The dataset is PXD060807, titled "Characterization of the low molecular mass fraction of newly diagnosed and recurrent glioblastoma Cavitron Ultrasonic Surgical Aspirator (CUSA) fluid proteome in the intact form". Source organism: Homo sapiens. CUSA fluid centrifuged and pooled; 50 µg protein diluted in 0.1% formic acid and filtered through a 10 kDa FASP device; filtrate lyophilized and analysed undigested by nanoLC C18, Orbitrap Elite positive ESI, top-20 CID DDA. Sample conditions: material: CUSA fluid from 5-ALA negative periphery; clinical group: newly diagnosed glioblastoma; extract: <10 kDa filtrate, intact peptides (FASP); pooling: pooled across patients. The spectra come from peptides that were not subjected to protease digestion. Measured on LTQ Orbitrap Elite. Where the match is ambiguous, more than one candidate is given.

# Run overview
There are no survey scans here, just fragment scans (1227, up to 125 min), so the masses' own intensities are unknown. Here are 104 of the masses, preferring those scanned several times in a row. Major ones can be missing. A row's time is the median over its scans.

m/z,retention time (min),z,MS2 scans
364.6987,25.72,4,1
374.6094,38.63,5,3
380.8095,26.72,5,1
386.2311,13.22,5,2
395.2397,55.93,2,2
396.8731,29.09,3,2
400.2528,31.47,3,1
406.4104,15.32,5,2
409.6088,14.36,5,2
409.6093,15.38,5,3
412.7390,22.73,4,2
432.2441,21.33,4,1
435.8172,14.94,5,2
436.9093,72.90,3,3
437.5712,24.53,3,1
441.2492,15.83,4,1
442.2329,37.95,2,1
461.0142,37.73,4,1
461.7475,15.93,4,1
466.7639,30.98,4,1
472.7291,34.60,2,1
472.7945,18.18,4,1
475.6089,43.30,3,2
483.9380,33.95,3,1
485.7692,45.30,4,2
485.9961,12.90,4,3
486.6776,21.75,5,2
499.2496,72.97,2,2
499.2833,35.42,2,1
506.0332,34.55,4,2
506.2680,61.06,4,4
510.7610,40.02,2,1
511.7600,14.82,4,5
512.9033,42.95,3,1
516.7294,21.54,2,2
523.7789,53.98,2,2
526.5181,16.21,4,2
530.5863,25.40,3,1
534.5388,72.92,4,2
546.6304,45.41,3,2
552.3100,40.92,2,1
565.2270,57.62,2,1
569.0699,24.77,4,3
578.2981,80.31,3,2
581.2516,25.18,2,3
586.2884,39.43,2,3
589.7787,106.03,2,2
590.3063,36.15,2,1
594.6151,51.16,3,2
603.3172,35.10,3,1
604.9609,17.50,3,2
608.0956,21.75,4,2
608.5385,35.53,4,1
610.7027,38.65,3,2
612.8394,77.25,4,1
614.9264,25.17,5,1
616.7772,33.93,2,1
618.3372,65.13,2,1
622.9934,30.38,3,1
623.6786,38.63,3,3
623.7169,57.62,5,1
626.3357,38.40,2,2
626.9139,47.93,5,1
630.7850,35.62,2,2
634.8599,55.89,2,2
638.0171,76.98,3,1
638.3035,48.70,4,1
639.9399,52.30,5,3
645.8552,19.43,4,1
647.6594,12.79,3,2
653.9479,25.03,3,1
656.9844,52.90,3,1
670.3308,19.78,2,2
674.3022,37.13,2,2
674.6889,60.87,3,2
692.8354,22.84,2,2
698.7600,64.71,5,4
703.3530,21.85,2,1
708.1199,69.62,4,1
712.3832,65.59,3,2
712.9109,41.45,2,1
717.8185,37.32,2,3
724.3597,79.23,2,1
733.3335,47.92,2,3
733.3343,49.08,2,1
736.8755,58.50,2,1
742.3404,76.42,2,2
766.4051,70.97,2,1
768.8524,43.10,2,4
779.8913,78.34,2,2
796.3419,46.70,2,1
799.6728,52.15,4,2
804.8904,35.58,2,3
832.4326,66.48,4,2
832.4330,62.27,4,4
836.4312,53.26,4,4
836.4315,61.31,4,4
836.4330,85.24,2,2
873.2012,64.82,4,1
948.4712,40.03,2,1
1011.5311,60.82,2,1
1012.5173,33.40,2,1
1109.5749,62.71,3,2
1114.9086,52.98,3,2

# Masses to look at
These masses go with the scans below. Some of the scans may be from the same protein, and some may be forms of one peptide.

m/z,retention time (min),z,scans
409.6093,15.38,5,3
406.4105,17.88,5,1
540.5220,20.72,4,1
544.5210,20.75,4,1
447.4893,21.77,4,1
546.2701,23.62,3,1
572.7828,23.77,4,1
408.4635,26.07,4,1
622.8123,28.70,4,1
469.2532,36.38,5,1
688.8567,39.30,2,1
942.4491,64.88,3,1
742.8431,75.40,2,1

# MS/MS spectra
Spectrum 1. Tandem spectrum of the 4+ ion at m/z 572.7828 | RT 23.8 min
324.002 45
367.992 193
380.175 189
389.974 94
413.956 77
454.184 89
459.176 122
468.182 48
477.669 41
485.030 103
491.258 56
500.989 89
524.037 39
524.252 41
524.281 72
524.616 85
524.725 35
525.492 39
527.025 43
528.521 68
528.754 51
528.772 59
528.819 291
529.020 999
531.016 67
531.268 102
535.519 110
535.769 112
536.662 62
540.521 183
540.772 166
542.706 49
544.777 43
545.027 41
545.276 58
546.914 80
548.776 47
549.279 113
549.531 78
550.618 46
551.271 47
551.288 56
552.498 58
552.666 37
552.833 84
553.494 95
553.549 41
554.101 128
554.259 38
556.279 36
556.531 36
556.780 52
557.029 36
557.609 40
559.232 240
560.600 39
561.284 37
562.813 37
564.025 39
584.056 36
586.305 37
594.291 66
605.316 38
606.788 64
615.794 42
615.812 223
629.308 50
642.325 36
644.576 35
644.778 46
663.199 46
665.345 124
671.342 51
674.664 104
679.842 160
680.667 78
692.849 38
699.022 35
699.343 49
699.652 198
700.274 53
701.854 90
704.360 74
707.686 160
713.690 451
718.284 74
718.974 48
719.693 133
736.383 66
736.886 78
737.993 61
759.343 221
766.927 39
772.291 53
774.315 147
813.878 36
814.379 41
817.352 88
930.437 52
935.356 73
Top hit: EMRDGEVIKESKQEHKDVM (prob. 99%)
Peak identities:
491.258  y12 3+
524.281  y13 3+
524.616  y13 3+ isotope
540.521  y18 4+
540.772  y18 4+ isotope
551.271  y9 2+
586.305  y15 3+
594.291  b10 2+
606.788  y10-H2O 2+
615.794  y10 2+
629.308  y5
642.325  b16 3+
679.842  y11 2+
680.667  b17 3+
692.849  b12-H2O 2+
700.274  b6-H2O
701.854  b12 2+
713.690  b18 3+
718.284  b6
736.383  y12 2+
736.886  y12 2+ isotope
817.352  b7
930.437  b8

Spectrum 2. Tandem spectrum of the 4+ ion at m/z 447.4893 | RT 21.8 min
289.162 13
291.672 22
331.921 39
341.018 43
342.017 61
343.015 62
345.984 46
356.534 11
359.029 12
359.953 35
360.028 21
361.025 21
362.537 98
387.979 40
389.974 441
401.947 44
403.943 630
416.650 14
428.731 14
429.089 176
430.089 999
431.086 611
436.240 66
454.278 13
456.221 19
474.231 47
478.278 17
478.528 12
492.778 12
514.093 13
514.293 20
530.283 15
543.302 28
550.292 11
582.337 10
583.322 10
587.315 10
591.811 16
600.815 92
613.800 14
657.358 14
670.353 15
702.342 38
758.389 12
Top hit: RETSLDTKSVSEGHLK (prob. 90%)
Peak identities:
362.537  y10 3+
428.731  y8 2+
454.278  y4
456.221  b4-H2O
474.231  b4
492.778  y9 2+
543.302  y10 2+
550.292  b10-H2O 2+
583.322  y5
587.315  b5
591.811  y11-H2O 2+
600.815  y11 2+
657.358  y12 2+
670.353  y6
702.342  b6

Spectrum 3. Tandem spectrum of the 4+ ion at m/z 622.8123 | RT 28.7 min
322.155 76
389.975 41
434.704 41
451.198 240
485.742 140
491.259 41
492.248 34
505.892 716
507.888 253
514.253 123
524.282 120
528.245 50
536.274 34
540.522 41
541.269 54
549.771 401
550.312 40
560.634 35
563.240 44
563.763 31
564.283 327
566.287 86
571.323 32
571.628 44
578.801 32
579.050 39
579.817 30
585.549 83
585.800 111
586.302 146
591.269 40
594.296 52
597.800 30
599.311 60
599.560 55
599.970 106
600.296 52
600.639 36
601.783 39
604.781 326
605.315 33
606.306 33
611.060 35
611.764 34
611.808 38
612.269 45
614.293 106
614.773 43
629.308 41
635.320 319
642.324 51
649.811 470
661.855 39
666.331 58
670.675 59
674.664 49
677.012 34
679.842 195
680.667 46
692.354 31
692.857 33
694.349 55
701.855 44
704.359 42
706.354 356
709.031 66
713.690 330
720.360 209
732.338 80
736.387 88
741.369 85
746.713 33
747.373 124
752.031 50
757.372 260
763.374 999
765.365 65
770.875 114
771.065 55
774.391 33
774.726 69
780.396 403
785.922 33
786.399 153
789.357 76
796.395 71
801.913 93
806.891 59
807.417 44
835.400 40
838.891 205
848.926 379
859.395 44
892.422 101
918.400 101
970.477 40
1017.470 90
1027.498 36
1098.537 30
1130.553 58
Compared with scan 1, this peptide measures about 200.12 Da heavier. The peaks in common include that scan's y5, y11 2+, y12 2+, y12 3+, y13 3+, y15 3+ and y18 4+. Shifted by that mass, divided by the ion's charge: that scan's b6 to 918.400 (b8 here), b7 to 1017.470 (b9 here), b8 to 1130.553 (b10 here), b10 2+ to 694.349 (b12 2+ here), b12 2+ to 801.913 (b14 2+ here).
Top hit: TVEMRDGEVIKESKQEHKDVM (prob. 99%)
Peak identities:
434.704  y7-H2O 2+
491.259  y12 3+
492.248  y4
524.282  y13 3+
540.522  y18 4+
586.302  y15 3+
629.308  y5
666.331  b17 3+
679.842  y11 2+
694.349  b12 2+
709.031  b18 3+
720.360  y18 3+
732.338  b6
736.387  y12 2+
747.373  b19 3+
763.374  y19 3+
780.396  b20 3+
785.922  y13 2+
789.357  b7
796.395  y20 3+
801.913  b14 2+
918.400  b8
1017.470  b9
1130.553  b10

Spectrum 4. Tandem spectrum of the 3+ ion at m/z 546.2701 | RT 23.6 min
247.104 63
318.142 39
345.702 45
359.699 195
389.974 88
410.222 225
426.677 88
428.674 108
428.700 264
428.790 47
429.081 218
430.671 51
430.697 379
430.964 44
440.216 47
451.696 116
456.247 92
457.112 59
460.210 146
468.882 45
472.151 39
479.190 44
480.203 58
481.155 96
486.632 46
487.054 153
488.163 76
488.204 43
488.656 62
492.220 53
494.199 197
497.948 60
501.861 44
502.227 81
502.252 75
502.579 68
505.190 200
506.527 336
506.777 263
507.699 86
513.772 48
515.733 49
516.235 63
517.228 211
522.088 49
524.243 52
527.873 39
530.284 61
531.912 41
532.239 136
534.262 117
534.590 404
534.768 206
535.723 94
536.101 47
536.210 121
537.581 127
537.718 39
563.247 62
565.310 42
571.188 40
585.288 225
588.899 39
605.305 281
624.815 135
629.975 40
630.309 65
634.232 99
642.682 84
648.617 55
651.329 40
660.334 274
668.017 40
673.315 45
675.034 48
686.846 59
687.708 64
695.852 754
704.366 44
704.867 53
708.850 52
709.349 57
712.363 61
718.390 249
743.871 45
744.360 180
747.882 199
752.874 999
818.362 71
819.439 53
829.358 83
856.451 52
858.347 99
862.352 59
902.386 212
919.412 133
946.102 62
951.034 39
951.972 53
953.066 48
Top hit: HPEQLITGKEDAANN (prob. 99%)
Peak identities:
247.104  y2
318.142  y3
359.699  b6 2+
410.222  b7 2+
451.696  y9-NH3 2+
460.210  y9 2+
492.220  b4
605.305  b5
624.815  b11 2+
651.329  b12-H2O 2+
660.334  b12 2+
686.846  b13-H2O 2+
695.852  b13 2+
718.390  b6
743.871  b14-H2O 2+
744.360  b14-NH3 2+
752.874  b14 2+
818.362  y8
819.439  b7
902.386  y9-NH3
919.412  y9

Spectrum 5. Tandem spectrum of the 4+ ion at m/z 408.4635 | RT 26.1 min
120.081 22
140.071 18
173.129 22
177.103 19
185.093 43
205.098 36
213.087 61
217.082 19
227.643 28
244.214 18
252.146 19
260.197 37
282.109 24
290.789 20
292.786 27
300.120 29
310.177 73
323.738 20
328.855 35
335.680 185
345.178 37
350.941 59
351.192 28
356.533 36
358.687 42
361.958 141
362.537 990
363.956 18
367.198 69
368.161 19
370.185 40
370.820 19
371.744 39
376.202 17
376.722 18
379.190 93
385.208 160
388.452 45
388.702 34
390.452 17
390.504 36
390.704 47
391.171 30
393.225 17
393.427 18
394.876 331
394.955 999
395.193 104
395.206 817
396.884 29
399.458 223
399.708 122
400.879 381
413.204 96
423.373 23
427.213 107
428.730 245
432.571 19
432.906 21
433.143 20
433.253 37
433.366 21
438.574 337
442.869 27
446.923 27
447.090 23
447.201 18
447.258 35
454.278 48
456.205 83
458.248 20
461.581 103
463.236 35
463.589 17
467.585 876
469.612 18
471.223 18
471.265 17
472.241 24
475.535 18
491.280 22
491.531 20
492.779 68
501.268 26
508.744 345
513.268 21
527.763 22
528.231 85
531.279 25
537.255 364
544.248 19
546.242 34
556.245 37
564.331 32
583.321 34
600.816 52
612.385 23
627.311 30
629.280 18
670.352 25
Against scan 2, the neutral mass is about 156.10 Da lighter. Shared peaks include that scan's y4, y5, y6, y8 2+, y9 2+, y10 3+ and y11 2+. Shifted by that mass: that scan's b6 to 546.242 (b5 here).
Top hit: ETSLDTKSVSEGHLK (prob. 99%)
Peak identities:
213.087  b2-H2O
217.082  internal-DT
227.643  y4 2+
260.197  y2
300.120  b3-H2O
328.855  y9 3+
335.680  y6 2+
345.178  internal-DTK
350.941  y13 4+
351.192  y13 4+ isotope
362.537  y10 3+
376.202  y14 4+
379.190  b7-H2O 2+
400.879  y11 3+
413.204  b4-H2O
428.730  y8 2+
438.574  y12 3+
454.278  y4
467.585  y13 3+
472.241  b9-H2O 2+
492.779  y9 2+
501.268  y14 3+
528.231  b5-H2O
546.242  b5
583.321  y5
600.816  y11 2+
629.280  b6-H2O
670.352  y6

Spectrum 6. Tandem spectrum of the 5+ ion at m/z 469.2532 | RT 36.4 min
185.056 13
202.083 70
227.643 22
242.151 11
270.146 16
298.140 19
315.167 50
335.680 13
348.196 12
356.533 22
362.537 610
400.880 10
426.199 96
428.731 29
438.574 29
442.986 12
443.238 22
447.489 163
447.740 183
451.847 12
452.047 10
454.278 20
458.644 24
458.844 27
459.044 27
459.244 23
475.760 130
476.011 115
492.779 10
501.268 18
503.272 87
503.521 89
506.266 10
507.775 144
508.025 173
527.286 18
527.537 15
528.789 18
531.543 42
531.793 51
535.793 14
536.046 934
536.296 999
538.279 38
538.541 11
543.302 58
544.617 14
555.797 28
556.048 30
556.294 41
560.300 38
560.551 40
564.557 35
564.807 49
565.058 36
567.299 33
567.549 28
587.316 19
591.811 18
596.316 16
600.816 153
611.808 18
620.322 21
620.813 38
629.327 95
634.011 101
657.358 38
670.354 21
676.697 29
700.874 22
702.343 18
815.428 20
Relative to scan 2, this peptide measures about 555.30 Da heavier. The peaks in common include scan 2's y4, y6, y8 2+, y9 2+, y10 2+, y10 3+, y11 2+ and y12 2+.
Top hit: SNLQIRETSLDTKSVSEGHLK (prob. 99%)
Peak identities:
185.056  b2-NH3
202.083  b2
227.643  y4 2+
298.140  b3-NH3
315.167  b3
335.680  y6 2+
348.196  b6-NH3 2+
362.537  y10 3+
400.880  y11 3+
426.199  b4-NH3
428.731  y8 2+
438.574  y12 3+
451.847  y20 5+
452.047  y20 5+ isotope
454.278  y4
492.779  y9 2+
501.268  y14 3+
506.266  b9-H2O 2+
543.302  y10 2+
587.316  b16 3+
591.811  y11-H2O 2+
596.316  y16 3+
600.816  y11 2+
620.322  b11-H2O 2+
620.813  b11-NH3 2+
629.327  b11 2+
634.011  y17 3+
657.358  y12 2+
670.354  y6
676.697  y18 3+
700.874  y13 2+

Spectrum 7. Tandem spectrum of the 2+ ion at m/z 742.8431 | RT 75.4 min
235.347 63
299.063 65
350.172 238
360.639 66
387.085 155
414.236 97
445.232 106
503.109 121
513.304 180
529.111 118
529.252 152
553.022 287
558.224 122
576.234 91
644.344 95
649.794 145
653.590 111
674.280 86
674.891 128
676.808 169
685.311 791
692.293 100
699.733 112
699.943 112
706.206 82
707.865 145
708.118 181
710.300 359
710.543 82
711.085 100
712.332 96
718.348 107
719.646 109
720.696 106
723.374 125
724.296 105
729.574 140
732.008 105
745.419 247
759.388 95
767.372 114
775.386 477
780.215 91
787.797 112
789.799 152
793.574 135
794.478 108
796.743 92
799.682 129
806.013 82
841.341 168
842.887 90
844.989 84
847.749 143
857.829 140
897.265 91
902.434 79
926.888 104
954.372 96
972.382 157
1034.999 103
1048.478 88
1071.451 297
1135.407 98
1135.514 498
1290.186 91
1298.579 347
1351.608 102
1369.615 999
Top hit: SYVSSGEMMVGGLAP (prob. 99%)
Peak identities:
350.172  b3
414.236  y5
513.304  y6
644.344  y7
692.293  b7-H2O
710.300  b7
775.386  y8
841.341  b8
954.372  b9-H2O
972.382  b9
1048.478  y11
1071.451  b10
1135.514  y12
1298.579  b13
1351.608  b14-H2O
1369.615  b14

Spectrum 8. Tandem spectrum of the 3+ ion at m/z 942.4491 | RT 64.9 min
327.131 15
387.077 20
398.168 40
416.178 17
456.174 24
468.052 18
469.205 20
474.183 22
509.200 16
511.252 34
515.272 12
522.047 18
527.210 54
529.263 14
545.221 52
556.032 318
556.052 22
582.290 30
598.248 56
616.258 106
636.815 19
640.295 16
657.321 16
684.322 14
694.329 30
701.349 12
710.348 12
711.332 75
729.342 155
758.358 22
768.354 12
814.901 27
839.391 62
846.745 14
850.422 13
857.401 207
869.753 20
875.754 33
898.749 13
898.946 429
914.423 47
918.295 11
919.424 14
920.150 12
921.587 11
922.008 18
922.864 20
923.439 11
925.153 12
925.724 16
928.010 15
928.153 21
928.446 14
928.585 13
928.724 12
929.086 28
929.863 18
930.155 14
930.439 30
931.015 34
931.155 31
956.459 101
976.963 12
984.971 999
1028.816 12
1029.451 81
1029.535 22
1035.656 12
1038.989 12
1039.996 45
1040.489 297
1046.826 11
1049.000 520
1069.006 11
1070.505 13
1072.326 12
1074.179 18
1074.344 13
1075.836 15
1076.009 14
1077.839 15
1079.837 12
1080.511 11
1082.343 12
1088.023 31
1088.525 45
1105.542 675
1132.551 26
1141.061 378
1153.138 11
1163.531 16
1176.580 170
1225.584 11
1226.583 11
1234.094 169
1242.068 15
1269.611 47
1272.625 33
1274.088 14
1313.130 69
Top hit: unknown

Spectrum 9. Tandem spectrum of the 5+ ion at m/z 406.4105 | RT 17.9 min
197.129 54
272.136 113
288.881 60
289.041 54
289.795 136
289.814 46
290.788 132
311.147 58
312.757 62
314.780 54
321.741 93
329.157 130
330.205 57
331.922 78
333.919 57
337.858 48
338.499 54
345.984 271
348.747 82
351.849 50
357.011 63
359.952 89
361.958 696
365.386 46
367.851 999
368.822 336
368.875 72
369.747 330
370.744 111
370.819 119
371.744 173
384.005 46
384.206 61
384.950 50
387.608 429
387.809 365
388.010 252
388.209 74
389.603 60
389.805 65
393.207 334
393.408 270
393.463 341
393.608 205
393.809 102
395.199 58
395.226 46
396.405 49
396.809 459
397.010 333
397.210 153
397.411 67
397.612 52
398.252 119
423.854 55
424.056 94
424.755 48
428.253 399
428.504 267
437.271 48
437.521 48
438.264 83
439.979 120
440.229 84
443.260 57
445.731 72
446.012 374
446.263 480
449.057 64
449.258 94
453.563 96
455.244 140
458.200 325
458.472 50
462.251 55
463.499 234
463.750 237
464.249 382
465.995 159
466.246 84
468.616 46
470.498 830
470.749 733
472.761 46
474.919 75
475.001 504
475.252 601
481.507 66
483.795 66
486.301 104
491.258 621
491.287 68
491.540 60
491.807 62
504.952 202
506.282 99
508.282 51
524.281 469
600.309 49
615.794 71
Compared with scan 1, the neutral mass is about 260.09 Da lighter. Recurring here: scan 1's y10 2+, y12 3+ and y13 3+. Shifted by that mass, divided by the ion's charge: scan 1's b6 to 458.200 (b4 here), b10 2+ to 464.249 (b8 2+ here).
Top hit: RDGEVIKESKQEHKDVM (prob. 90%)
Peak identities:
272.136  b2
311.147  b3-H2O
329.157  b3
367.851  y9 3+
453.563  y11 3+
455.244  b8-H2O 2+
458.200  b4
464.249  b8 2+
491.258  y12 3+
524.281  y13 3+
615.794  y10 2+

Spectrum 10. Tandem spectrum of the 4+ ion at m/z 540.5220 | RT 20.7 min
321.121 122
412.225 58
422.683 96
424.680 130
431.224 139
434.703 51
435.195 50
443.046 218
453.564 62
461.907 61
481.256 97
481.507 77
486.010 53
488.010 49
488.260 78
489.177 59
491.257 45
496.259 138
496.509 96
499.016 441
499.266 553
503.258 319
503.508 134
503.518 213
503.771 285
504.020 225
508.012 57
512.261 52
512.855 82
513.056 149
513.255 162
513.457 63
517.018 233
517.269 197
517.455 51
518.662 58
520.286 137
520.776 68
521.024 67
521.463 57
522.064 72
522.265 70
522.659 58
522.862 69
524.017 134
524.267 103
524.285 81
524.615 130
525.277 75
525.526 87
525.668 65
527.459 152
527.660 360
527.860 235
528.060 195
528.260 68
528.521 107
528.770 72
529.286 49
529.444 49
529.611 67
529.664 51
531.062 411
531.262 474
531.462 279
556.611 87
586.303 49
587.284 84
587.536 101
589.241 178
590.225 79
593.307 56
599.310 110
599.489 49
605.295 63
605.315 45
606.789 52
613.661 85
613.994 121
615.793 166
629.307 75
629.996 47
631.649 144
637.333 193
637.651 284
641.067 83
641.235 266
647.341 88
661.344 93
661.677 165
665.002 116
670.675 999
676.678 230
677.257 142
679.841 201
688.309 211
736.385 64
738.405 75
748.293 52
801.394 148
Relative to scan 1, the neutral mass is about 129.04 Da lighter. The peaks in common include scan 1's y5, y10 2+, y11 2+, y12 2+, y12 3+, y13 3+ and y15 3+. Shifted by that mass, divided by the ion's charge: scan 1's b6 to 589.241 (b5 here), b7 to 688.309 (b6 here), b8 to 801.394 (b7 here), b12 2+ to 637.333 (b11 2+ here), b16 3+ to 599.310 (b15 3+ here).
Top hit: MRDGEVIKESKQEHKDVM (prob. 99%)
Peak identities:
434.703  y7-H2O 2+
435.195  y7-NH3 2+
453.564  y11 3+
491.257  y12 3+
524.285  y13 3+
524.615  y13 3+ isotope
556.611  b14 3+
586.303  y15 3+
589.241  b5
599.310  b15 3+
606.789  y10-H2O 2+
615.793  y10 2+
629.307  y5
637.333  b11 2+
637.651  b16 3+
670.675  b17 3+
676.678  y17 3+
679.841  y11 2+
688.309  b6
736.385  y12 2+
801.394  b7

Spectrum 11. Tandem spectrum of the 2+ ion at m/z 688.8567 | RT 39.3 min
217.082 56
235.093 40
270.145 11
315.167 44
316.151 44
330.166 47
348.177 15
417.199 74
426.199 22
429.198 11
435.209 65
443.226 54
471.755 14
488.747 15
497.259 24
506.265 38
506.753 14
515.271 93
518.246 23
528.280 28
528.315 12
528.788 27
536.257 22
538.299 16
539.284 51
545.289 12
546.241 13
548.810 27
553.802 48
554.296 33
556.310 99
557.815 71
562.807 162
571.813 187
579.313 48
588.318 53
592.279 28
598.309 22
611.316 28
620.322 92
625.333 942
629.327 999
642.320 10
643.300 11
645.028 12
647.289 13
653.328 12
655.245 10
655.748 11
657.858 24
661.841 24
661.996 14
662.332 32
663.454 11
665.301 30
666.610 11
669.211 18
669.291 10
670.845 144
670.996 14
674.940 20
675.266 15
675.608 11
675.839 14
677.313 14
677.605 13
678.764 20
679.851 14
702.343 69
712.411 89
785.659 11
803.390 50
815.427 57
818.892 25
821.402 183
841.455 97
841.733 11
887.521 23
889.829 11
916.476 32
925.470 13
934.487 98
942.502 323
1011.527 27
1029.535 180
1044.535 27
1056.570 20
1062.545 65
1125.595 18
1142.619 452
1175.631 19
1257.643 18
Top hit: SNLQIRETSLDT (prob. 99%)
Peak identities:
217.082  y2-H2O
235.093  y2
315.167  b3
316.151  internal-SLD
330.166  y3-H2O
348.177  y3
417.199  y4-H2O
426.199  b4-NH3
435.209  y4
443.226  b4
471.755  b8 2+
506.265  b9-H2O 2+
506.753  b9-NH3 2+
515.271  b9 2+
518.246  y5-H2O
528.315  a5
536.257  y5
538.299  b5-H2O
539.284  b5-NH3
556.310  b5
562.807  b10-H2O 2+
571.813  b10 2+
579.313  y10-H2O 2+
588.318  y10 2+
620.322  b11-H2O 2+
629.327  b11 2+
647.289  y6-H2O
665.301  y6
679.851  prec-H2O 2+
712.411  b6
803.390  y7-H2O
821.402  y7
841.455  b7
916.476  y8-H2O
925.470  b8-NH3
934.487  y8
942.502  b8
1011.527  b9-H2O
1029.535  b9
1044.535  y9-H2O
1062.545  y9
1125.595  b10-NH3
1142.619  b10
1175.631  y10
1257.643  b11

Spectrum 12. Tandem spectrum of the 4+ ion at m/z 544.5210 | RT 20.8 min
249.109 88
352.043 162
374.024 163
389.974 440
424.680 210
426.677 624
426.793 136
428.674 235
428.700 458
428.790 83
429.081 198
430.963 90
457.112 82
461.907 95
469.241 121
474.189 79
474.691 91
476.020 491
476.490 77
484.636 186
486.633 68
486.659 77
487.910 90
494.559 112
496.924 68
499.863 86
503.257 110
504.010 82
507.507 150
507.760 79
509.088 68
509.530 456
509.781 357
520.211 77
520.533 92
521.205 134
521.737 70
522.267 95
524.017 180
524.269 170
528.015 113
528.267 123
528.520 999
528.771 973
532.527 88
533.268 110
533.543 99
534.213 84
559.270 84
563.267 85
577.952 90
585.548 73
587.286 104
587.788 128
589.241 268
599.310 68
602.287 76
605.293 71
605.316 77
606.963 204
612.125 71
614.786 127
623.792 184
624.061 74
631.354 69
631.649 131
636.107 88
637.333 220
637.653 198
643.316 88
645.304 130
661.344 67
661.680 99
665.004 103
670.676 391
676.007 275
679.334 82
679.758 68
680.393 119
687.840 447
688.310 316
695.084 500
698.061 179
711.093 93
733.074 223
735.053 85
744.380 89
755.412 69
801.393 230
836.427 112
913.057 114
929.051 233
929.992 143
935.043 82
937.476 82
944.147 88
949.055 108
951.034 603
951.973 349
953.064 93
Against scan 10, this peptide measures about 16.00 Da heavier. Shared peaks include that scan's b5, b6, b7, b11 2+, b15 3+, b16 3+ and b17 3+. Moved by the same mass, divided by the ion's charge: scan 10's y5 to 645.304, y10 2+ to 623.792, y11 2+ to 687.840, y12 2+ to 744.380.
Top hit: MRDGEVIKESKQEHKDVM[+15.9949] (prob. 95%)
Peak identities:
528.520  prec-CH4SO 4+
528.771  prec-CH4SO 4+ isotope
559.270  y9 2+
589.241  b5
599.310  b15 3+
614.786  y10-H2O 2+
623.792  y10 2+
637.333  b11 2+
637.653  b16 3+
645.304  y5
670.676  b17 3+
687.840  y11 2+
688.310  b6
744.380  y12 2+
801.393  b7

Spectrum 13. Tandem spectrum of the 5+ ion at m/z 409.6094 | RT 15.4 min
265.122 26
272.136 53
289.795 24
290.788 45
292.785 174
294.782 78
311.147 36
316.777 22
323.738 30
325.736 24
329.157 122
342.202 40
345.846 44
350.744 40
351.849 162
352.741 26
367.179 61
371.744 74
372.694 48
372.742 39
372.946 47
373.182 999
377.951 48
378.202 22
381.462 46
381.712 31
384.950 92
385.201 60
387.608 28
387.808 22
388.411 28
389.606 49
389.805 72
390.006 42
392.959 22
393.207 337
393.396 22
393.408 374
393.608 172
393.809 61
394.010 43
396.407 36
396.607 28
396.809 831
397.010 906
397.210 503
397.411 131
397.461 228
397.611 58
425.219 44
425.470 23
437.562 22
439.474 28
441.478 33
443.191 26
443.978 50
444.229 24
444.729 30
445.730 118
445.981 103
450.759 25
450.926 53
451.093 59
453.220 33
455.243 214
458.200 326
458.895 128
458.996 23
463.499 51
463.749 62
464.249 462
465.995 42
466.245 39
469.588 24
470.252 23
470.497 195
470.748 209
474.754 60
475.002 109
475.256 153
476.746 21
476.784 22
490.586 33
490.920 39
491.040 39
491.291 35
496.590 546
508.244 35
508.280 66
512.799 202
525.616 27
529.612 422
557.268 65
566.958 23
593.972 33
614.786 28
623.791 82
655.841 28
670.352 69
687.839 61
Relative to scan 9, the neutral mass is about 15.99 Da heavier. The peaks in common include scan 9's b2, b3, b4 and b8 2+. Moved by the same mass, divided by the ion's charge: scan 9's y9 3+ to 373.182, y10 2+ to 623.791, y11 3+ to 458.895, y12 3+ to 496.590, y13 3+ to 529.612.
Top hit: RDGEVIKESKQEHKDVM[+15.9949] (prob. 98%)
Peak identities:
265.122  y2
272.136  b2
311.147  b3-H2O
329.157  b3
342.202  internal-EVI
373.182  y9 3+
396.809  prec-CH4SO 5+
397.010  prec-CH4SO 5+ isotope
397.210  prec-CH4SO 5+ 2nd isotope
397.411  prec-CH4SO 5+ 3rd isotope
443.191  y7-NH3 2+
455.243  b8-H2O 2+
458.200  b4
458.895  y11 3+
464.249  b8 2+
496.590  y12 3+
508.244  y4
529.612  y13 3+
557.268  b5
593.972  b15 3+
614.786  y10-H2O 2+
623.791  y10 2+
655.841  y11-CH4SO 2+
670.352  b6
687.839  y11 2+

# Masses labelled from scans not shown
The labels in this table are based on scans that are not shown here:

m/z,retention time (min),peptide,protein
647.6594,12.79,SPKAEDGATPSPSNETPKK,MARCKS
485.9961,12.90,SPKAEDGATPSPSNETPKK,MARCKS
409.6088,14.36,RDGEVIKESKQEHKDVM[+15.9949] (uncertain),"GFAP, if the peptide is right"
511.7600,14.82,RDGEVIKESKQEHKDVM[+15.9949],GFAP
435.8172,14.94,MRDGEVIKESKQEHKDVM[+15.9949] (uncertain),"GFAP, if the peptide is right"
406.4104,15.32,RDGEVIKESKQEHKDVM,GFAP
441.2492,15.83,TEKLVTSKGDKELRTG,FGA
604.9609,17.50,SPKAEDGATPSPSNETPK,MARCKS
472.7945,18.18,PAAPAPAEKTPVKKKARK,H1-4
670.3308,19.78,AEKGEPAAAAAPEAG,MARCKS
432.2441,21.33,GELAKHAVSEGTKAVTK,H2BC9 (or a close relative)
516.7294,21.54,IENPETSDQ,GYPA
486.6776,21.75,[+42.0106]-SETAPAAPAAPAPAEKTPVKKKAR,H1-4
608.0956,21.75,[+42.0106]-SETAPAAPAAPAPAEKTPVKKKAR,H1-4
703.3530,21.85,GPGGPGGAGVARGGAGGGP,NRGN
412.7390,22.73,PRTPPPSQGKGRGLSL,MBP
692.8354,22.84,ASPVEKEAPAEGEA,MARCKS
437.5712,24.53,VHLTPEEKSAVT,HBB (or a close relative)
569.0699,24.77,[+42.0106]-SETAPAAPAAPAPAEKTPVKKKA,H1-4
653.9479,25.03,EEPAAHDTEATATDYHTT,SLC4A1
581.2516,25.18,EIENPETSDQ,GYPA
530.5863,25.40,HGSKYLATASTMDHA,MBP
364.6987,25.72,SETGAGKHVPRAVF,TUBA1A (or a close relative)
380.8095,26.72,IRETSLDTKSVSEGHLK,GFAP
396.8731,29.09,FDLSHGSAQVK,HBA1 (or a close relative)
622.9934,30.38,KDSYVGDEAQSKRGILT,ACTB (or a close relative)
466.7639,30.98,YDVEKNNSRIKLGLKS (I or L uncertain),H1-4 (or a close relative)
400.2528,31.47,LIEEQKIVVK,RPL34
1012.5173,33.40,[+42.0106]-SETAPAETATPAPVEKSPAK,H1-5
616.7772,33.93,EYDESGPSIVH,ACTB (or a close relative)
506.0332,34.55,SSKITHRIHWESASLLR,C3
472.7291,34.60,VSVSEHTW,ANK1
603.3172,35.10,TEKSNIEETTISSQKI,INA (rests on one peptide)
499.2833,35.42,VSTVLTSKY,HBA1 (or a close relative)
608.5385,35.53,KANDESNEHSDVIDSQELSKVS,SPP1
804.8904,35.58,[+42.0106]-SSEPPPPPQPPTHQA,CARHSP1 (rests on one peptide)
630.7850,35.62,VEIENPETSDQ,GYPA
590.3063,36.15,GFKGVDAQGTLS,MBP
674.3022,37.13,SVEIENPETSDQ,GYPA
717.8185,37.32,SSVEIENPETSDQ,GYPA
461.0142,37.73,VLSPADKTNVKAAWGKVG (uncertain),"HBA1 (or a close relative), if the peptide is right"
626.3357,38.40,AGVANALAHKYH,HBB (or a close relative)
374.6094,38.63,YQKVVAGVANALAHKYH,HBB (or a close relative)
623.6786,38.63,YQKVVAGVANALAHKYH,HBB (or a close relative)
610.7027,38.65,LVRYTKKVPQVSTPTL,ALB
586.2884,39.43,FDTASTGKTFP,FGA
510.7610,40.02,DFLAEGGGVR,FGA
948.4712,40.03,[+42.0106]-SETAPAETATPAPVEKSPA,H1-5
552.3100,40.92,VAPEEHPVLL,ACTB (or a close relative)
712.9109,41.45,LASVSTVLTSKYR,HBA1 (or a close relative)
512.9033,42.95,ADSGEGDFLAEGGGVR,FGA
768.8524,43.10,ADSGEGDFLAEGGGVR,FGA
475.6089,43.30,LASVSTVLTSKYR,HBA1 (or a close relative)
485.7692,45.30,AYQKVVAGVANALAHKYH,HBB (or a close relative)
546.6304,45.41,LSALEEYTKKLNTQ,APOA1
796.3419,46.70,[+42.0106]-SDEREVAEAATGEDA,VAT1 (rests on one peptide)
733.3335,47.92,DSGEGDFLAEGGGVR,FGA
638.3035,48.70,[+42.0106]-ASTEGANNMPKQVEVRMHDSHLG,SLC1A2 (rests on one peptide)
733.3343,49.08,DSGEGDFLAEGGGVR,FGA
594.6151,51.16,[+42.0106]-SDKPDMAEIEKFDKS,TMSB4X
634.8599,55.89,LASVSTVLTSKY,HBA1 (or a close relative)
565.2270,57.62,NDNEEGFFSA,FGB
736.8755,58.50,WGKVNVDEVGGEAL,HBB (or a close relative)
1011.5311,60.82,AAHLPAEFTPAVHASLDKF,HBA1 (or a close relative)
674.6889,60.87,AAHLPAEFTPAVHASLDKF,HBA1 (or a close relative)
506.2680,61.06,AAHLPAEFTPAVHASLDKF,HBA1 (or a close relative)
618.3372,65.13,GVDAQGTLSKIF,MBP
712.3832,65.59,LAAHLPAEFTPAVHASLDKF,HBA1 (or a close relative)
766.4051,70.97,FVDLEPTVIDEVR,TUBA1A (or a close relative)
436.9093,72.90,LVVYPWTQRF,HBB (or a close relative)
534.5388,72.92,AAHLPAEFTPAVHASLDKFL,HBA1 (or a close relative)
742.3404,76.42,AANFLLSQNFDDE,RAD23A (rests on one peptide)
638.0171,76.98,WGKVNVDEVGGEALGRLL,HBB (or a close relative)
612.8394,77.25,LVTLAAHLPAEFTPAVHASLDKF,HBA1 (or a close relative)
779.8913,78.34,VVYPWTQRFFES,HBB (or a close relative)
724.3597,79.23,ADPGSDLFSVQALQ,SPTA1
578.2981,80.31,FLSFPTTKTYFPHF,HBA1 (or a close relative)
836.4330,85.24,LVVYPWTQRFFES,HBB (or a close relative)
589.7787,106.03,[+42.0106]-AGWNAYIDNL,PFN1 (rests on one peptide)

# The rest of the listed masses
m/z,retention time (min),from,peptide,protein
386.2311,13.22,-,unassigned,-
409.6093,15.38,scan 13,RDGEVIKESKQEHKDVM[+15.9949],GFAP
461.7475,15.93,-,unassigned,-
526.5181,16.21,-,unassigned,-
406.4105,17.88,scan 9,RDGEVIKESKQEHKDVM,GFAP
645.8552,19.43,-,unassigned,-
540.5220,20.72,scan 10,MRDGEVIKESKQEHKDVM,GFAP
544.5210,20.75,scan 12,MRDGEVIKESKQEHKDVM[+15.9949],GFAP
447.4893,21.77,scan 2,RETSLDTKSVSEGHLK,GFAP
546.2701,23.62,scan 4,HPEQLITGKEDAANN,TUBA1A (or a close relative)
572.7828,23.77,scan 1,EMRDGEVIKESKQEHKDVM,GFAP
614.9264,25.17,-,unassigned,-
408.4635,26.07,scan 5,ETSLDTKSVSEGHLK,GFAP
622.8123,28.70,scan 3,TVEMRDGEVIKESKQEHKDVM,GFAP
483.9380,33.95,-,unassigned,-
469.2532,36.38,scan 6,SNLQIRETSLDTKSVSEGHLK,GFAP
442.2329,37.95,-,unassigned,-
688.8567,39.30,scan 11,SNLQIRETSLDT,GFAP
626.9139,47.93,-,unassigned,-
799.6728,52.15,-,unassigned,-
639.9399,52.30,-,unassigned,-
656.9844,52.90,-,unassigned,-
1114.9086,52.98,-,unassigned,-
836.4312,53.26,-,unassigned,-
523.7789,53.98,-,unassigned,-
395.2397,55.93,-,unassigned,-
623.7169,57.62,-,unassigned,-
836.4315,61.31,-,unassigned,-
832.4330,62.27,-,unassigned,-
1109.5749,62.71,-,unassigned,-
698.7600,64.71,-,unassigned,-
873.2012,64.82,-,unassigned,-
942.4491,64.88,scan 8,unassigned,-
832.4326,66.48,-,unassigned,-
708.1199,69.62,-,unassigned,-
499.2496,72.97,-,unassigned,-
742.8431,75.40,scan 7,SYVSSGEMMVGGLAP,GFAP

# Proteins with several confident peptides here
- Scans 1, 2, 3, 5, 6, 7, 9, 10, 11, 12 and 13: 9 peptides of Glial fibrillary acidic protein (GFAP, P14136). These scans cover residues 13-27, 385-405 and 412-432 of its 432 residues.